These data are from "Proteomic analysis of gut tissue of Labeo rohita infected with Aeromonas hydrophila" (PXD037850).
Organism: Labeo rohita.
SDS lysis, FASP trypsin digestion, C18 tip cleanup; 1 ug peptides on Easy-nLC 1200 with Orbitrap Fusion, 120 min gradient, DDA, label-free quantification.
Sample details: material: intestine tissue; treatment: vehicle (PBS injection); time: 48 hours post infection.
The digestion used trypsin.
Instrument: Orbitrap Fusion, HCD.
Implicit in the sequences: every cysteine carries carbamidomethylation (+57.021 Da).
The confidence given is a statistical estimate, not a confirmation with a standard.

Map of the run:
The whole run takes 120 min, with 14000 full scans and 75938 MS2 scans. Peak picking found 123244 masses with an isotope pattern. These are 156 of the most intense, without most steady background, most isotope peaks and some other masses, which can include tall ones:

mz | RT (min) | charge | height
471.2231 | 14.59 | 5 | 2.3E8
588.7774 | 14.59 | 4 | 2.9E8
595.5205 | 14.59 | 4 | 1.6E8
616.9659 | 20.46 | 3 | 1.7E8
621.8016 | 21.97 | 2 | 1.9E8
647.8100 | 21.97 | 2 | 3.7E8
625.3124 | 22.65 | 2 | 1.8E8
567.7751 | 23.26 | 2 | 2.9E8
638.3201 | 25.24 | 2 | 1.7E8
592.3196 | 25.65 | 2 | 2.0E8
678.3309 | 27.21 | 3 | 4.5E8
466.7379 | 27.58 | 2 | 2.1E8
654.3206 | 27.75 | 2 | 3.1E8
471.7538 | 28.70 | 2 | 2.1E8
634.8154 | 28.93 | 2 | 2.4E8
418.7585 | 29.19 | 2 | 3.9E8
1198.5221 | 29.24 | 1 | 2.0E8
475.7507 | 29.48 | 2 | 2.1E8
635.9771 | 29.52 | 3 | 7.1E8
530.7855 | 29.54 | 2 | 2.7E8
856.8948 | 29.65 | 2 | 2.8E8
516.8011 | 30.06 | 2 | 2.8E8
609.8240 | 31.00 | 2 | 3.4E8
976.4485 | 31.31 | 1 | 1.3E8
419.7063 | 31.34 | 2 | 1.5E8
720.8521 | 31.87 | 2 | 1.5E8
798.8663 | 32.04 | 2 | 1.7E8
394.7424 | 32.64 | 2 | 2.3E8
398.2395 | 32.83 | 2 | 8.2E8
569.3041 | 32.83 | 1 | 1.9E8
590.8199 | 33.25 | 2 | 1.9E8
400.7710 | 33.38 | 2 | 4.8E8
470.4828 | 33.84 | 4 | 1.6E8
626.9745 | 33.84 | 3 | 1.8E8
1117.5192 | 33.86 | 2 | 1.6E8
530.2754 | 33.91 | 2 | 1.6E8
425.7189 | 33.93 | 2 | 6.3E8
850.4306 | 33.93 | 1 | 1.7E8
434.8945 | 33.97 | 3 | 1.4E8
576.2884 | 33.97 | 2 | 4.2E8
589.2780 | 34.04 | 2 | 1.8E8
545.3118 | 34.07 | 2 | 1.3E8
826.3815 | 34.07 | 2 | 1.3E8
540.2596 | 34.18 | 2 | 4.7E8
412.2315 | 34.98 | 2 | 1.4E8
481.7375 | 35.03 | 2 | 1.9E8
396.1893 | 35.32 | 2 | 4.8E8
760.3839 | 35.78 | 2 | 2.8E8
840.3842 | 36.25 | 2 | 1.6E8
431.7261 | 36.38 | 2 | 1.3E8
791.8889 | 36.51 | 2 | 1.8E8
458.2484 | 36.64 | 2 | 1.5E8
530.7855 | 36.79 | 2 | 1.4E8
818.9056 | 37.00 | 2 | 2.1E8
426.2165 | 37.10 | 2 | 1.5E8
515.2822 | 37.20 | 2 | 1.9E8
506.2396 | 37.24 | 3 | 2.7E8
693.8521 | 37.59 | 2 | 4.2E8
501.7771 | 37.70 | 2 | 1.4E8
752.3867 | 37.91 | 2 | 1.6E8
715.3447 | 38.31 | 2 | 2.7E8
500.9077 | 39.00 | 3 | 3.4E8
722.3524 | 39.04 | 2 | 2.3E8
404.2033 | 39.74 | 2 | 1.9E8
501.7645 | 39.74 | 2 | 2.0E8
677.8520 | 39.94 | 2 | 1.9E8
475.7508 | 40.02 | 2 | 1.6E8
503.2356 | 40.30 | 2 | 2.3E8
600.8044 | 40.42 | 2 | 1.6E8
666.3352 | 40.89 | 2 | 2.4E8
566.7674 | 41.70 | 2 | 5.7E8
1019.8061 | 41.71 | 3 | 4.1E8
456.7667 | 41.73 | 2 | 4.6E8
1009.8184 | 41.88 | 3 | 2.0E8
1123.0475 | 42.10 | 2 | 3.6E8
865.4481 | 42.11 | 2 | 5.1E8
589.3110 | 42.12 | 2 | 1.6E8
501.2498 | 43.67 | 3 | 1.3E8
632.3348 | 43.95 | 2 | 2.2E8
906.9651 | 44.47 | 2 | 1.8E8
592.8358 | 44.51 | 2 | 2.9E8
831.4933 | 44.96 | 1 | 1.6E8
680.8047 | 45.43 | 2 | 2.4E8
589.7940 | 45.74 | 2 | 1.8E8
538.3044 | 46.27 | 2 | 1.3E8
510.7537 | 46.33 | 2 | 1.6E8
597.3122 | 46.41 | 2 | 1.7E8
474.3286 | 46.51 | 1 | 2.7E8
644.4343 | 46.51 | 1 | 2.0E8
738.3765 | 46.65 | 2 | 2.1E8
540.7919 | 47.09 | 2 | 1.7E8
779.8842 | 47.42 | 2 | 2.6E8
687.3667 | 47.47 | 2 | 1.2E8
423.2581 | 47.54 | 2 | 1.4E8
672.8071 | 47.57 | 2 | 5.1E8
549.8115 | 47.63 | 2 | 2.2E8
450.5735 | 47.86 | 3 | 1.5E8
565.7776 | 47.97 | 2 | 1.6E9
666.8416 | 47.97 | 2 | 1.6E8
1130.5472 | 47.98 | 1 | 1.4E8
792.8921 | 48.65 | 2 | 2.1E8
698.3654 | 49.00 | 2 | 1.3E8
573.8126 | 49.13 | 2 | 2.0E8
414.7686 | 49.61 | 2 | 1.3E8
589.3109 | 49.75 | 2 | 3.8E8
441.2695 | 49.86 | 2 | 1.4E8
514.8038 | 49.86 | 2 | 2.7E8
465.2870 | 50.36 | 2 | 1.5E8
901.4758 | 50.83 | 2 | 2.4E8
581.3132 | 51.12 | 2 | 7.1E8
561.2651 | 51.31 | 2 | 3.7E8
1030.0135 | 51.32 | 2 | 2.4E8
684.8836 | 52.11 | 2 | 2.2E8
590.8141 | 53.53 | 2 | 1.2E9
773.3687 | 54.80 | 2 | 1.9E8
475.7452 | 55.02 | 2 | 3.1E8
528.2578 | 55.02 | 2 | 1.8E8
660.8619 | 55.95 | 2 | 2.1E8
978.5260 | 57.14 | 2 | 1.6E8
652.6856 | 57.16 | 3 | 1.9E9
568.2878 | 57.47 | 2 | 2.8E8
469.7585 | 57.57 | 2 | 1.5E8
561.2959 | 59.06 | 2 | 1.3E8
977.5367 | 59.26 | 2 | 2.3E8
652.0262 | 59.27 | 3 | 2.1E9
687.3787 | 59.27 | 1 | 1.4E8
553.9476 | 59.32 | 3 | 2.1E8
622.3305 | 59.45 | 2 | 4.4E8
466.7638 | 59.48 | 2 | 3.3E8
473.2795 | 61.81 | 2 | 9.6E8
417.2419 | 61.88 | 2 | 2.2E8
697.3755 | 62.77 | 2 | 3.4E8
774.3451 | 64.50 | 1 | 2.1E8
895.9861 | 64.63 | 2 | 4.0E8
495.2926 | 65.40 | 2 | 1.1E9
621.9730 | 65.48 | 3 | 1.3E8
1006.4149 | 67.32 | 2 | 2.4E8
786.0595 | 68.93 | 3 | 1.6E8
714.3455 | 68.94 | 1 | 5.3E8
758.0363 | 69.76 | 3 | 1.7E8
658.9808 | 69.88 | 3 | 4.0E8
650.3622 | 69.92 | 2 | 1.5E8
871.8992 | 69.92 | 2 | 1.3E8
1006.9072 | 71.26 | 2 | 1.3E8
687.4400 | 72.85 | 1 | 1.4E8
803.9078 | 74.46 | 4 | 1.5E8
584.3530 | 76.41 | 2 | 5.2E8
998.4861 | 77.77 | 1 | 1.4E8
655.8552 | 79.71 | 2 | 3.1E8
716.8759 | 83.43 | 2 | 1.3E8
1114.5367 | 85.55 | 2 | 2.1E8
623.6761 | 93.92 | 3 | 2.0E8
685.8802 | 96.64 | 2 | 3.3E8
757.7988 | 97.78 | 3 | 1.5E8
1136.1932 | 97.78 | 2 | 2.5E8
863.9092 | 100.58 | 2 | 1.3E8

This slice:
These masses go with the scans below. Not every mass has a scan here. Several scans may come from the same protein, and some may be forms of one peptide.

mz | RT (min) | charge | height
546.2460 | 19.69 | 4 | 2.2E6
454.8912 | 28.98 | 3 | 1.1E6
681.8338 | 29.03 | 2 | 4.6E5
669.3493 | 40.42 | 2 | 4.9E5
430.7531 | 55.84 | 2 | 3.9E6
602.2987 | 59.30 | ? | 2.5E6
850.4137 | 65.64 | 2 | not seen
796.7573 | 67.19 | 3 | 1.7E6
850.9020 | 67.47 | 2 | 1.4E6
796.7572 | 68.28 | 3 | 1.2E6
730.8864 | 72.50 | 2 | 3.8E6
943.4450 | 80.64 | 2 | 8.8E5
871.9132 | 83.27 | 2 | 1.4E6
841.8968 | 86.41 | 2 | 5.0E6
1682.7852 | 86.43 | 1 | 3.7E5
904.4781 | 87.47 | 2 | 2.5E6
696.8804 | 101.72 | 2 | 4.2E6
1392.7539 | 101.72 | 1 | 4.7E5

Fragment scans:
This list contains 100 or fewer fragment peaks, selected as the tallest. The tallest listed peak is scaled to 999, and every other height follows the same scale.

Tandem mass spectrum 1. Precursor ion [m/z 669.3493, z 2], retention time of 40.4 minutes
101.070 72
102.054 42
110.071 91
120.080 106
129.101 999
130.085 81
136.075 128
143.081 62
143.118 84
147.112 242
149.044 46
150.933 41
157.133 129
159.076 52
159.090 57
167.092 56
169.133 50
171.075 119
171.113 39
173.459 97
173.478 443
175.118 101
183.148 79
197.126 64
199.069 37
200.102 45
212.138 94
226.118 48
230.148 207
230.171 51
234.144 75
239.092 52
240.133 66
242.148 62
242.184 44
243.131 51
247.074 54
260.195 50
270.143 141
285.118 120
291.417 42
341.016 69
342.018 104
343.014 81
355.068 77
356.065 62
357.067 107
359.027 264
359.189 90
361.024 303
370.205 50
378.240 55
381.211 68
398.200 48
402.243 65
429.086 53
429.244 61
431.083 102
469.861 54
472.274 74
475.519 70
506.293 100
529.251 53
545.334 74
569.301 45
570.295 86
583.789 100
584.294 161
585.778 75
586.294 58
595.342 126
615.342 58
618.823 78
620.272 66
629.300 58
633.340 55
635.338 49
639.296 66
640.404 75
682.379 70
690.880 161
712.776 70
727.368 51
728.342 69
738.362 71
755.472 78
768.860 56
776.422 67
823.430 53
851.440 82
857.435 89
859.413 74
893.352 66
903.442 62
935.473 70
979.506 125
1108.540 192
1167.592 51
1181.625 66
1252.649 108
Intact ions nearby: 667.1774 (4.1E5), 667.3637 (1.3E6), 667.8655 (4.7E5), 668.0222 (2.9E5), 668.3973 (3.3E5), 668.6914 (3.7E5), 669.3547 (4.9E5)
Call: TKEQIVEEFSK
P(correct): 99%
Fragment annotation:
- 101.070: imm Q
- 102.054: imm E
- 120.080: imm F
- 129.101: y1-H2O
- 130.085: y1-NH3
- 147.112: y1
- 212.138: b2-H2O
- 230.148: b2
- 234.144: y2
- 359.189: b3
- 381.211: y3
- 618.823: y10²⁺
- 639.296: y5
- 682.379: b6-NH3
- 738.362: y6
- 851.440: y7
- 979.506: y8
- 1108.540: y9

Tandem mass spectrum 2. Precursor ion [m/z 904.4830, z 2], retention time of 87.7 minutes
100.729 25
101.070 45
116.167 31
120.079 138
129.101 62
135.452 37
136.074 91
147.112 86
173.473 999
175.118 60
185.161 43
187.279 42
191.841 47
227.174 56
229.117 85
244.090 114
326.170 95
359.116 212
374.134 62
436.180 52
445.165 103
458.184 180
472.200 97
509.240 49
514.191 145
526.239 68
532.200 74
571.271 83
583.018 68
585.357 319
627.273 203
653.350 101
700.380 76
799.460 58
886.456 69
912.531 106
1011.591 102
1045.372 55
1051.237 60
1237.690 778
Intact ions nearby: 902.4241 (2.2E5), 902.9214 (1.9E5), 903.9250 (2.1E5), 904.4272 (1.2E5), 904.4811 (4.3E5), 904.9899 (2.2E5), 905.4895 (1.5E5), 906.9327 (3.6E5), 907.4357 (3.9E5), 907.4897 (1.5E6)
Call: VDQDLPEVIVDPEVLK
P(correct): 90%
Fragment annotation:
- 101.070: imm Q
- 129.101: y1-H2O
- 147.112: y1
- 326.170: int. DLP
- 359.116: int. DQD
- 458.184: b4
- 472.200: int. DQDL
- 571.271: b5
- 585.357: y5
- 700.380: y6
- 799.460: y7
- 912.531: y8
- 1011.591: y9
- 1237.690: y11

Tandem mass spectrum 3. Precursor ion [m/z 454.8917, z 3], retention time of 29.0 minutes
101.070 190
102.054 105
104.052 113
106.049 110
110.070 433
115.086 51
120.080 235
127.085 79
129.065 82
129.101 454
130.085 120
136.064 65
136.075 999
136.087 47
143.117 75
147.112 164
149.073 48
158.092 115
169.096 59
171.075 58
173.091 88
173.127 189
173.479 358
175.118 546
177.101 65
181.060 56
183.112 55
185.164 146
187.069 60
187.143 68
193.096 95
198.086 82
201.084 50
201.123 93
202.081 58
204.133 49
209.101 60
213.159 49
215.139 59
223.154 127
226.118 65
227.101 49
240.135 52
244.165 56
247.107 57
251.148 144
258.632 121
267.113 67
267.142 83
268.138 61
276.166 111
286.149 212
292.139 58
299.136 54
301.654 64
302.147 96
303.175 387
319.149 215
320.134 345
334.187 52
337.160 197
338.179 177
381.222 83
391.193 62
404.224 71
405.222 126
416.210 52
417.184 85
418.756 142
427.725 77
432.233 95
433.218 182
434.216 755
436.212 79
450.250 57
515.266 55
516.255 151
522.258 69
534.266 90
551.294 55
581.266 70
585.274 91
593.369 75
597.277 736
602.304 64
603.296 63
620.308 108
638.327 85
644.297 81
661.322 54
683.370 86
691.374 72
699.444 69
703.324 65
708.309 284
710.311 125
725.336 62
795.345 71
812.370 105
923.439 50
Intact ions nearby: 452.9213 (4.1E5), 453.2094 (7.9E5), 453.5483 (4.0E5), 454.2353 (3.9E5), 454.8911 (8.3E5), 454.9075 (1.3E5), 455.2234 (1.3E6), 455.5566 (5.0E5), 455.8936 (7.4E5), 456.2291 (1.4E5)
Call: QAHLTSQYMQR
P(correct): 99%
Fragment annotation:
- 101.070: a1
- 104.052: imm M
- 110.070: imm H
- 136.075: imm Y
- 158.092: y1-NH3
- 175.118: y1
- 187.143: int. LT-CO
- 209.101: y3-NH3²⁺
- 215.139: int. LT
- 223.154: int. HL-CO
- 251.148: int. HL
- 267.142: b5-H2O²⁺
- 286.149: y2-NH3
- 303.175: y2
- 319.149: b3-H2O
- 320.134: b3-NH3
- 337.160: b3
- 417.184: y3-NH3
- 432.233: b4-H2O
- 433.218: b4-NH3
- 434.216: y3
- 450.250: b4
- 534.266: b5-NH3
- 551.294: b5
- 597.277: y4
- 620.308: b6-H2O
- 638.327: b6
- 708.309: y5-NH3
- 725.336: y5
- 795.345: y6-NH3
- 812.370: y6

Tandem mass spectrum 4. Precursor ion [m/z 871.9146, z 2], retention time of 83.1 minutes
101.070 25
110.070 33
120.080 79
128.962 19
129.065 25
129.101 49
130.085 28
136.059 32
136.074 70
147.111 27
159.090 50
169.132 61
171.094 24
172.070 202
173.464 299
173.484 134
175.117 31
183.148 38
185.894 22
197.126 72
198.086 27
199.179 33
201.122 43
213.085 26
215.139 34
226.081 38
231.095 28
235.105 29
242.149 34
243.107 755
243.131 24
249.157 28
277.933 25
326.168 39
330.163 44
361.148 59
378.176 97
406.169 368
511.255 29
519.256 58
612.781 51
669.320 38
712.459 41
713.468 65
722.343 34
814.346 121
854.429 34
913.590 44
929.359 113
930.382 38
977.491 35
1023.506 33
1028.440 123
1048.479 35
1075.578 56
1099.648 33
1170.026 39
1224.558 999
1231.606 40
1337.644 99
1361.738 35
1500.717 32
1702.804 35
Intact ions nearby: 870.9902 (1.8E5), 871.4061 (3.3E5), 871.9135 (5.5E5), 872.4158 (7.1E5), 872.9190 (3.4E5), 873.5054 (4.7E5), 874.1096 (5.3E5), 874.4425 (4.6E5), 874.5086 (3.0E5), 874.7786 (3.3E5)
Call: [Carbamyl]-QAYLPVVDYNTCTR
P(correct): 90%
Fragment annotation:
- 101.070: imm Q
- 136.074: imm Y
- 169.132: int. PV-CO
- 172.070: b1
- 175.117: y1
- 197.126: int. PV
- 226.081: b2-NH3
- 235.105: int. AY
- 243.107: b2
- 378.176: a3
- 406.169: b3
- 519.256: b4
- 612.781: y10²⁺
- 669.320: y11²⁺
- 814.346: y6
- 1028.440: y8
- 1224.558: y10
- 1337.644: y11
- 1500.717: y12

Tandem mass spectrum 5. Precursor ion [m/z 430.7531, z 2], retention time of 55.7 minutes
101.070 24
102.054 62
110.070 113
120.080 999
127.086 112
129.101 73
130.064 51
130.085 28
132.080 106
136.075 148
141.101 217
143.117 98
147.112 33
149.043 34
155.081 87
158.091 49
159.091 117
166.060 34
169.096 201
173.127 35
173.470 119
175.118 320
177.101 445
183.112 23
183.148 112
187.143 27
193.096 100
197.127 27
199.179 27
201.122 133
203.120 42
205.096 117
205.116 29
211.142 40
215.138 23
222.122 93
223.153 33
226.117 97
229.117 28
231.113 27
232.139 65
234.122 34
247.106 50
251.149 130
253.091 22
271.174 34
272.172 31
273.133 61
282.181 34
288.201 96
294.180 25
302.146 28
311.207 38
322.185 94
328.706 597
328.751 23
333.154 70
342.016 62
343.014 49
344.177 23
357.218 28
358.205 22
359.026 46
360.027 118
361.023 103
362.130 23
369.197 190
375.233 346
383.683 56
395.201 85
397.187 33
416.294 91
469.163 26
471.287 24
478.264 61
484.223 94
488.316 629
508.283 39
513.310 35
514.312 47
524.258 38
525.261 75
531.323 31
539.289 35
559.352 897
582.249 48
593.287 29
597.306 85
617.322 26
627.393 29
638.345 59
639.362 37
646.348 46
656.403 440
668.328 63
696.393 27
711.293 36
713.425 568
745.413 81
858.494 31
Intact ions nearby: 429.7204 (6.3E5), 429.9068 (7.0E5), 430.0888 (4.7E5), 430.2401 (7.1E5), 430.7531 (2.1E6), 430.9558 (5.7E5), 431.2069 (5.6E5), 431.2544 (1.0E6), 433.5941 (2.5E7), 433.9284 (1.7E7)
Call: FGPALSIR
P(correct): 99%
Fragment annotation:
- 120.080: imm F
- 127.086: int. GP-CO
- 141.101: int. PA-CO
- 155.081: int. GP
- 158.091: y1-NH3
- 169.096: int. PA
- 173.127: int. LS-CO
- 175.118: y1
- 177.101: a2
- 183.112: int. LS-H2O
- 201.122: int. LS
- 205.096: b2
- 226.117: int. GPA
- 271.174: y2-NH3
- 282.181: int. PAL
- 288.201: y2
- 302.146: b3
- 328.706: y6²⁺
- 357.218: y7²⁺
- 358.205: y3-NH3
- 375.233: y3
- 471.287: y4-NH3
- 488.316: y4
- 559.352: y5
- 656.403: y6
- 696.393: y7-NH3
- 713.425: y7

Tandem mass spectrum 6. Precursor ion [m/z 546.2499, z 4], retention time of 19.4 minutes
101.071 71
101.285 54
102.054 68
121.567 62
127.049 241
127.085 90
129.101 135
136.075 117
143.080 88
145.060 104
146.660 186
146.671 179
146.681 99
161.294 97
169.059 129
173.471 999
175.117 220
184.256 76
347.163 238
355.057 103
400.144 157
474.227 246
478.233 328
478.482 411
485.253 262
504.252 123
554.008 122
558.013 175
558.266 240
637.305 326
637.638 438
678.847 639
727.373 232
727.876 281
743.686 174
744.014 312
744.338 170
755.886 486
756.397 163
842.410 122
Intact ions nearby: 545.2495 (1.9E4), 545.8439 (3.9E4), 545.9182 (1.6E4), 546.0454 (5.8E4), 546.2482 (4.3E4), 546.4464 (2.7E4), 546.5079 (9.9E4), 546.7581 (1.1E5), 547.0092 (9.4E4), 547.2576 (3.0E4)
Call: no peptide assigned

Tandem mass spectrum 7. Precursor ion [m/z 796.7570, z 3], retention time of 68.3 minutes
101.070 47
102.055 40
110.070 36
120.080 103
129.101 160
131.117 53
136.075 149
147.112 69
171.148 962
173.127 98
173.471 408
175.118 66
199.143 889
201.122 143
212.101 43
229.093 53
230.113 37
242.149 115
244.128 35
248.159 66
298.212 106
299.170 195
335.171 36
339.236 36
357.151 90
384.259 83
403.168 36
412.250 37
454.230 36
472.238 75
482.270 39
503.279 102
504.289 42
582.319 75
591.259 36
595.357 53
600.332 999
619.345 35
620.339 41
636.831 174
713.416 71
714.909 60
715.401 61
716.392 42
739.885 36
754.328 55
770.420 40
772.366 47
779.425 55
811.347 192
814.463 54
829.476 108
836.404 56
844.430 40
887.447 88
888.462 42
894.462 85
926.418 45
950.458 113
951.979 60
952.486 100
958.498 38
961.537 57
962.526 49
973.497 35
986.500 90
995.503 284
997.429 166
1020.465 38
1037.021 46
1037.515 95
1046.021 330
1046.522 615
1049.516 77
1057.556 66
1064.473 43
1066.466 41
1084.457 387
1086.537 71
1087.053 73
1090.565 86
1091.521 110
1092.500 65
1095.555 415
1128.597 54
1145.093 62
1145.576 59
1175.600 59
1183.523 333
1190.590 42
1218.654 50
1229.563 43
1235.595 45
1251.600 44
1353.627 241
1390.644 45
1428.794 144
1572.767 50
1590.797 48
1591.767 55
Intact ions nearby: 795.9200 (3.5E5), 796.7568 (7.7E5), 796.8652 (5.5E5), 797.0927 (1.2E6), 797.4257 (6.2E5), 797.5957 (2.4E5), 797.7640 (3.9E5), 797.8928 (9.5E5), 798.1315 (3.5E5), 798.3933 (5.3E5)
Call: VVVTSDTEEPIKEFTLPPSATK
P(correct): 99%
Fragment annotation:
- 102.055: imm E
- 120.080: imm F
- 129.101: y1-H2O
- 147.112: y1
- 171.148: a2
- 173.127: int. VT-CO
- 199.143: b2
- 201.122: int. VT
- 248.159: y2
- 298.212: b3
- 339.236: int. PIK
- 454.230: int. PPSAT
- 503.279: y5
- 582.319: y6-H2O
- 600.332: y6
- 713.416: y7
- 714.909: y13²⁺
- 716.392: int. PIKEFT
- 770.420: y14-H2O²⁺
- 779.425: y14²⁺
- 814.463: y8
- 894.462: y16²⁺
- 951.979: y17²⁺
- 952.486: y17²⁺ 13C
- 961.537: y9
- 986.500: y18-H2O²⁺
- 995.503: y18²⁺
- 1037.021: y19-H2O²⁺
- 1037.515: y19-NH3²⁺
- 1046.021: y19²⁺
- 1046.522: y19²⁺ 13C
- 1086.537: y20-H2O²⁺
- 1087.053: y20-NH3²⁺
- 1090.565: y10
- 1095.555: y20²⁺
- 1145.093: y21²⁺
- 1218.654: y11
- 1428.794: y13

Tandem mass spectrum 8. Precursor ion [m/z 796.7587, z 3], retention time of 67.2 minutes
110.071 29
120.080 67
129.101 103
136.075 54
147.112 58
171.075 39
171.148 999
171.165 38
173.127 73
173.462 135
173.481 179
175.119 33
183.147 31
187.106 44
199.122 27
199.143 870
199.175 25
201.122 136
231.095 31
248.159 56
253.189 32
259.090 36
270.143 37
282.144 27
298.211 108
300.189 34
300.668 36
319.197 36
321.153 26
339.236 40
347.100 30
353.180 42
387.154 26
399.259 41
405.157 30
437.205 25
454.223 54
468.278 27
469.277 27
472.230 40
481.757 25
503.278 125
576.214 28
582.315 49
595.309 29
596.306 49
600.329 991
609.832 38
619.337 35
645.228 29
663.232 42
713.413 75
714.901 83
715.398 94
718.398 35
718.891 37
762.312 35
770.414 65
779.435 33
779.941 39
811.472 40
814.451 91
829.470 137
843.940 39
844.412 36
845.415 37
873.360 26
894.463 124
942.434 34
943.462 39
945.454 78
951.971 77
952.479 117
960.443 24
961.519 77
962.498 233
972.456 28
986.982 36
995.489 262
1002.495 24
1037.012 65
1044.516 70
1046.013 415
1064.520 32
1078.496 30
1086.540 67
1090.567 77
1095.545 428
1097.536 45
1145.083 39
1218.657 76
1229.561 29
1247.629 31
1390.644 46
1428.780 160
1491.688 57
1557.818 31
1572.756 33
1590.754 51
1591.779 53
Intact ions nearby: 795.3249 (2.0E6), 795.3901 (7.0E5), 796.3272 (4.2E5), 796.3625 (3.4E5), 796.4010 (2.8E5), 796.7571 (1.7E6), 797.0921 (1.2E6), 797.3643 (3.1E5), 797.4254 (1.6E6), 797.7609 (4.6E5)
Same precursor as scan 7. Recurring here: scan 7's y13²⁺, y14²⁺, y16²⁺, y17²⁺, y18²⁺, y19²⁺, y20²⁺ and y21²⁺.
Call: VVVTSDTEEPIKEFTLPPSATK
P(correct): 99%
Fragment annotation:
- 120.080: imm F
- 129.101: y1-H2O
- 147.112: y1
- 171.148: a2
- 173.127: int. VT-CO
- 199.143: b2
- 201.122: int. VT
- 231.095: int. TE
- 248.159: y2
- 259.090: int. EE
- 282.144: int. PPS
- 298.211: b3
- 300.189: int. VVT
- 300.668: y6²⁺
- 319.197: y3
- 339.236: int. PIK
- 353.180: int. PPSA
- 399.259: b4
- 405.157: int. TSDT
- 454.223: int. PPSAT
- 468.278: b5-H2O
- 503.278: y5
- 582.315: y6-H2O
- 600.329: y6
- 609.832: y11²⁺
- 713.413: y7
- 714.901: y13²⁺
- 715.398: y13²⁺ 13C
- 770.414: y14-H2O²⁺
- 779.435: y14²⁺
- 779.941: y14²⁺ 13C
- 814.451: y8
- 843.940: y15²⁺
- 894.463: y16²⁺
- 942.434: b9-H2O
- 943.462: y17-NH3²⁺
- 951.971: y17²⁺
- 952.479: y17²⁺ 13C
- 960.443: b9
- 961.519: y9
- 986.982: y18-NH3²⁺
- 995.489: y18²⁺
- 1037.012: y19-H2O²⁺
- 1046.013: y19²⁺
- 1086.540: y20-H2O²⁺
- 1090.567: y10
- 1095.545: y20²⁺
- 1145.083: y21²⁺
- 1218.657: y11
- 1428.780: y13
- 1557.818: y14

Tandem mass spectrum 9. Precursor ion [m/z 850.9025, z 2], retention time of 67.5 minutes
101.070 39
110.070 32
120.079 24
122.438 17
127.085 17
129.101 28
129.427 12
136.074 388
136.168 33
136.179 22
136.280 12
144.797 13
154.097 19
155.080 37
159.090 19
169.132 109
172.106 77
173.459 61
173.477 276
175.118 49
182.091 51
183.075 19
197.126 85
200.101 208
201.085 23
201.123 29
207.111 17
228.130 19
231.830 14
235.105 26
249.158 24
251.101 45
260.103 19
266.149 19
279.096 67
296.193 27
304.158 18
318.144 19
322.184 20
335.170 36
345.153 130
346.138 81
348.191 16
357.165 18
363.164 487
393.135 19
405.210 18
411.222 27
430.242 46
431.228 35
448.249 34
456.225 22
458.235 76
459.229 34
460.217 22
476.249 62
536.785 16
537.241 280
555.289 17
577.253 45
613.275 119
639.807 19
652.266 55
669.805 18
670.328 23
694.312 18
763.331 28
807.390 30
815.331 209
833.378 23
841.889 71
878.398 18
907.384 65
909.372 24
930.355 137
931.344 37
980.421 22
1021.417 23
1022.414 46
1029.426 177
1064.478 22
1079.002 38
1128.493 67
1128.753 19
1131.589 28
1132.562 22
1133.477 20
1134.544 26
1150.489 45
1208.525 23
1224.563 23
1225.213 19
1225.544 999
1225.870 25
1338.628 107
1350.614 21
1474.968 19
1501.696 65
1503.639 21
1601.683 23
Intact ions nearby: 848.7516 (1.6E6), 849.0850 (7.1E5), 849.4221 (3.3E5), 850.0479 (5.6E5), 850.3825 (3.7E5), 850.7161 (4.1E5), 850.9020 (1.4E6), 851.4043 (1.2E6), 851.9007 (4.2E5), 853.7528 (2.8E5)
Call: QAYLPVVDYN[Deamidated]TCTR
P(correct): 99%
Fragment annotation:
- 101.070: a1
- 136.074: imm Y
- 169.132: int. PV-CO
- 172.106: a2
- 175.118: y1
- 182.091: b2-H2O
- 183.075: b2-NH3
- 197.126: int. PV
- 200.101: b2
- 207.111: int. AY-CO
- 235.105: int. AY
- 251.101: int. DY-CO
- 279.096: int. DY
- 296.193: int. PVV
- 335.170: a3
- 345.153: b3-H2O
- 346.138: b3-NH3
- 348.191: int. AYL
- 363.164: b3
- 411.222: int. PVVD
- 448.249: a4
- 458.235: b4-H2O
- 476.249: b4
- 537.241: y4
- 555.289: b5-H2O
- 613.275: y10²⁺
- 652.266: y5
- 815.331: y6
- 841.889: parent-H2O²⁺
- 930.355: y7
- 1029.426: y8
- 1128.493: y9
- 1208.525: y10-NH3
- 1225.544: y10
- 1338.628: y11
- 1501.696: y12

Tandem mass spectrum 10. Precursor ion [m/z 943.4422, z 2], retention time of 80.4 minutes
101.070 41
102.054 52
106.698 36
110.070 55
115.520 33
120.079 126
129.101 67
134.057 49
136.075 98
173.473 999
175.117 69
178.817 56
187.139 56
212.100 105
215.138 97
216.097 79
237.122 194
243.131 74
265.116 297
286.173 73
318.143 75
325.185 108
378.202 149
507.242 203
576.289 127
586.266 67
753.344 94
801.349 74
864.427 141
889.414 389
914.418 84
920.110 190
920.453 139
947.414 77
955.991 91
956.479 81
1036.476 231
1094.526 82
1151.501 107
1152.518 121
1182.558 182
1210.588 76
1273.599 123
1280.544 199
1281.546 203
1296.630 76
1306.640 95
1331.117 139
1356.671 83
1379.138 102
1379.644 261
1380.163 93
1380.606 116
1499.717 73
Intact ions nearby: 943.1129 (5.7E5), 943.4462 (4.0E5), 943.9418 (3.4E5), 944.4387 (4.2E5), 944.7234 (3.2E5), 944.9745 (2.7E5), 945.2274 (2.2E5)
Call: TYLEVEDFPTDLCQR
P(correct): 90%
Fragment annotation:
- 101.070: imm Q
- 102.054: imm E
- 120.079: imm F
- 136.075: imm Y
- 175.117: y1
- 237.122: a2
- 265.116: b2
- 378.202: b3
- 507.242: b4
- 576.289: y4
- 889.414: y7
- 1036.476: y8
- 1151.501: y9
- 1280.544: y10
- 1281.546: y10 13C

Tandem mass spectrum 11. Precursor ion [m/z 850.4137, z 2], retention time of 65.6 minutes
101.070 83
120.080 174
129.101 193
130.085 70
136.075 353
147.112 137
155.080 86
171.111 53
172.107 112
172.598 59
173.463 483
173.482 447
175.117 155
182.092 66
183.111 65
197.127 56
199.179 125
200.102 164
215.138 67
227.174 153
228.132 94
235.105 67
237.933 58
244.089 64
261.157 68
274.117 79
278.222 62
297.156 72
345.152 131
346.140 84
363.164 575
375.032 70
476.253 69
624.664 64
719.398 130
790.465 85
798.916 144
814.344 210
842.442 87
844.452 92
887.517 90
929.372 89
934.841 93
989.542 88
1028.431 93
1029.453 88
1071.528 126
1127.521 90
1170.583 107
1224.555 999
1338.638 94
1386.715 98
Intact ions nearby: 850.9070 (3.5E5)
Against scan 9, the neutral mass is about 0.98 Da lighter. Recurring here: scan 9's b2, b3, b4 and y1. Shifted by that mass: scan 9's y6 to 814.344, y7 to 929.372, y8 to 1028.431, y9 to 1127.521, y10 to 1224.555.
Call: QAYLPVVDYNTCTR
P(correct): 99%
Fragment annotation:
- 101.070: a1
- 136.075: imm Y
- 172.107: a2
- 175.117: y1
- 182.092: b2-H2O
- 197.127: int. PV
- 200.102: b2
- 235.105: int. AY
- 345.152: b3-H2O
- 346.140: b3-NH3
- 363.164: b3
- 476.253: b4
- 814.344: y6
- 929.372: y7
- 1028.431: y8
- 1127.521: y9
- 1224.555: y10

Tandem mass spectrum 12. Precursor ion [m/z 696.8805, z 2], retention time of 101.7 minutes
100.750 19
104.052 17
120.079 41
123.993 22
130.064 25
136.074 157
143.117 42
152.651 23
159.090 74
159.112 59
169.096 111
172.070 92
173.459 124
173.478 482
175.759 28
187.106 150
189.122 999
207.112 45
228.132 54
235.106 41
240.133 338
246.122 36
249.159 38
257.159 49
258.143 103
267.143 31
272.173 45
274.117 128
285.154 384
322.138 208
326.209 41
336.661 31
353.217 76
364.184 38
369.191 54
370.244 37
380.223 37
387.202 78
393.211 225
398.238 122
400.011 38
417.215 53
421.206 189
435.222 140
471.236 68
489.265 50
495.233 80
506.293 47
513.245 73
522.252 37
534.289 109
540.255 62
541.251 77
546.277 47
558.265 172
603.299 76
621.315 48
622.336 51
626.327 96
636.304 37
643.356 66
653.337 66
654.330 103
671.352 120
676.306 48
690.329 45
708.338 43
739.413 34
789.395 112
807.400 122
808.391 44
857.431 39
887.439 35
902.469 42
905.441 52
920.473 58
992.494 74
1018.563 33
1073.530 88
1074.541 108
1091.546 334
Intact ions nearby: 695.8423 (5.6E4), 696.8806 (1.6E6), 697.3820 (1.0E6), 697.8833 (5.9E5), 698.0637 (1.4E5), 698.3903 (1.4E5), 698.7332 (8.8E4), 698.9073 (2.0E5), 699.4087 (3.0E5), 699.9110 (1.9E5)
Call: VSAYISWINGIIG
P(correct): 99%
Fragment annotation:
- 136.074: imm Y
- 159.090: imm W
- 159.112: a2
- 169.096: b2-H2O
- 172.070: int. NG
- 187.106: b2
- 189.122: y2
- 207.112: int. AY-CO
- 228.132: int. IN
- 235.106: int. AY
- 240.133: b3-H2O
- 246.122: int. SW-CO
- 258.143: b3
- 274.117: int. SW
- 285.154: int. ING
- 322.138: int. SAY
- 364.184: int. YIS
- 369.191: int. ISW-H2O
- 387.202: int. ISW
- 393.211: a4
- 398.238: int. INGI
- 421.206: b4
- 435.222: int. SAYI
- 506.293: a5
- 534.289: b5
- 621.315: b6
- 789.395: b7-H2O
- 807.400: b7
- 902.469: b8-H2O
- 920.473: b8
- 1073.530: b10-H2O
- 1074.541: b10-H2O 13C
- 1091.546: b10

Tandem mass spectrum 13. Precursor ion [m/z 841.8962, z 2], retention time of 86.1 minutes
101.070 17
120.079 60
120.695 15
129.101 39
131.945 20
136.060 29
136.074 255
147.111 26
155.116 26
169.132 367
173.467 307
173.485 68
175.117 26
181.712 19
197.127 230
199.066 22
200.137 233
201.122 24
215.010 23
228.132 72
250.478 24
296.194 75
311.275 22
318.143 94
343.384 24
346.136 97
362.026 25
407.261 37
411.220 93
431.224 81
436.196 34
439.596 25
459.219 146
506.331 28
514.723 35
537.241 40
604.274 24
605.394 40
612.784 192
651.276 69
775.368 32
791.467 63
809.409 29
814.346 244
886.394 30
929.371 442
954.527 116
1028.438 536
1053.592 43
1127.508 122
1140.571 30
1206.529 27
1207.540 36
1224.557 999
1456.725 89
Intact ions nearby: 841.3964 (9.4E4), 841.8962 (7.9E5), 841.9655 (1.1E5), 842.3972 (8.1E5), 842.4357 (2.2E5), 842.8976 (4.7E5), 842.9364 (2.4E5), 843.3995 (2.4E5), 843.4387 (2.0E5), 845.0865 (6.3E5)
Against scan 11, the neutral mass is about 17.03 Da lighter. The peaks in common include scan 11's y1, y6, y7, y8, y9 and y10. Moved by the same mass: that scan's b3 to 346.136, b4 to 459.219.
Call: [Gln->pyro-Glu]-QAYLPVVDYNTCTR
P(correct): 99%
Fragment annotation:
- 101.070: imm Q
- 136.074: imm Y
- 169.132: int. PV-CO
- 175.117: y1
- 197.127: int. PV
- 296.194: int. PVV
- 318.143: a3
- 346.136: b3
- 411.220: int. PVVD
- 431.224: a4
- 436.196: y3
- 459.219: b4
- 514.723: y8²⁺
- 537.241: y4
- 604.274: y10-NH3²⁺
- 612.784: y10²⁺
- 651.276: y5
- 814.346: y6
- 929.371: y7
- 1028.438: y8
- 1127.508: y9
- 1207.540: y10-NH3
- 1224.557: y10

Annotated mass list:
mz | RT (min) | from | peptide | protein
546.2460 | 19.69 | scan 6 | unassigned | -
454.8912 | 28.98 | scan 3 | QAHLTSQYMQR | Polyadenylate-binding protein (A0A498LAI7)
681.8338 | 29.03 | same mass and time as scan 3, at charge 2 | QAHLTSQYMQR | Polyadenylate-binding protein (A0A498LAI7)
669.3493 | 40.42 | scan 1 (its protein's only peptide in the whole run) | TKEQIVEEFSK | Heterogeneous nuclear ribonucleoprotein Q (A0ABQ8LP58) (rests on one peptide)
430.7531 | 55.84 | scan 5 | FGPALSIR | Polyadenylate-binding protein (A0A498LAI7)
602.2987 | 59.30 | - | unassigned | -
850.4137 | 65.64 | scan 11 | QAYLPVVDYNTCTR | pancreatic elastase (A0A498NIE7)
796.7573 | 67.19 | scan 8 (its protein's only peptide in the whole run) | VVVTSDTEEPIKEFTLPPSATK | Collagen alpha-1(XII) chain (A0ABQ8LPL7) (rests on one peptide)
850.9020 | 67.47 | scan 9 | QAYLPVVDYN[Deamidated]TCTR | pancreatic elastase (A0A498NIE7)
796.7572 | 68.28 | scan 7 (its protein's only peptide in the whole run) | VVVTSDTEEPIKEFTLPPSATK | Collagen alpha-1(XII) chain (A0ABQ8LPL7) (rests on one peptide)
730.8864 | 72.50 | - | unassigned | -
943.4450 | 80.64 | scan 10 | TYLEVEDFPTDLCQR | Diacylglycerol kinase (A0A498MAV5)
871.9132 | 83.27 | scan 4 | [Carbamyl]-QAYLPVVDYNTCTR | pancreatic elastase (A0A498NIE7)
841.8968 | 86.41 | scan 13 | [Gln->pyro-Glu]-QAYLPVVDYNTCTR | pancreatic elastase (A0A498NIE7)
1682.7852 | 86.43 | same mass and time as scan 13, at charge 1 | [Gln->pyro-Glu]-QAYLPVVDYNTCTR | pancreatic elastase (A0A498NIE7)
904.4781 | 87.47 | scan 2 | VDQDLPEVIVDPEVLK | Diacylglycerol kinase (A0A498MAV5)
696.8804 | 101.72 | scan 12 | VSAYISWINGIIG | pancreatic elastase (A0A498NIE7)
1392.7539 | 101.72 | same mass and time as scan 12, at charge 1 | VSAYISWINGIIG | pancreatic elastase (A0A498NIE7)

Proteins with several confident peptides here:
- Scans 2 and 10: 2 peptides of Diacylglycerol kinase (ROHU_007922, A0A498MAV5). These scans cover residues 64-78 and 625-640 of its 982 residues.
- Scans 3 and 5: 2 peptides of Polyadenylate-binding protein (ROHU_012745, A0A498LAI7). These scans cover residues 214-221 and 375-385 of its 633 residues.
- Scans 4, 9, 11, 12 and 13: 2 peptides of pancreatic elastase (ROHU_002227, A0A498NIE7). These scans cover residues 176-189 and 254-266 of its 266 residues.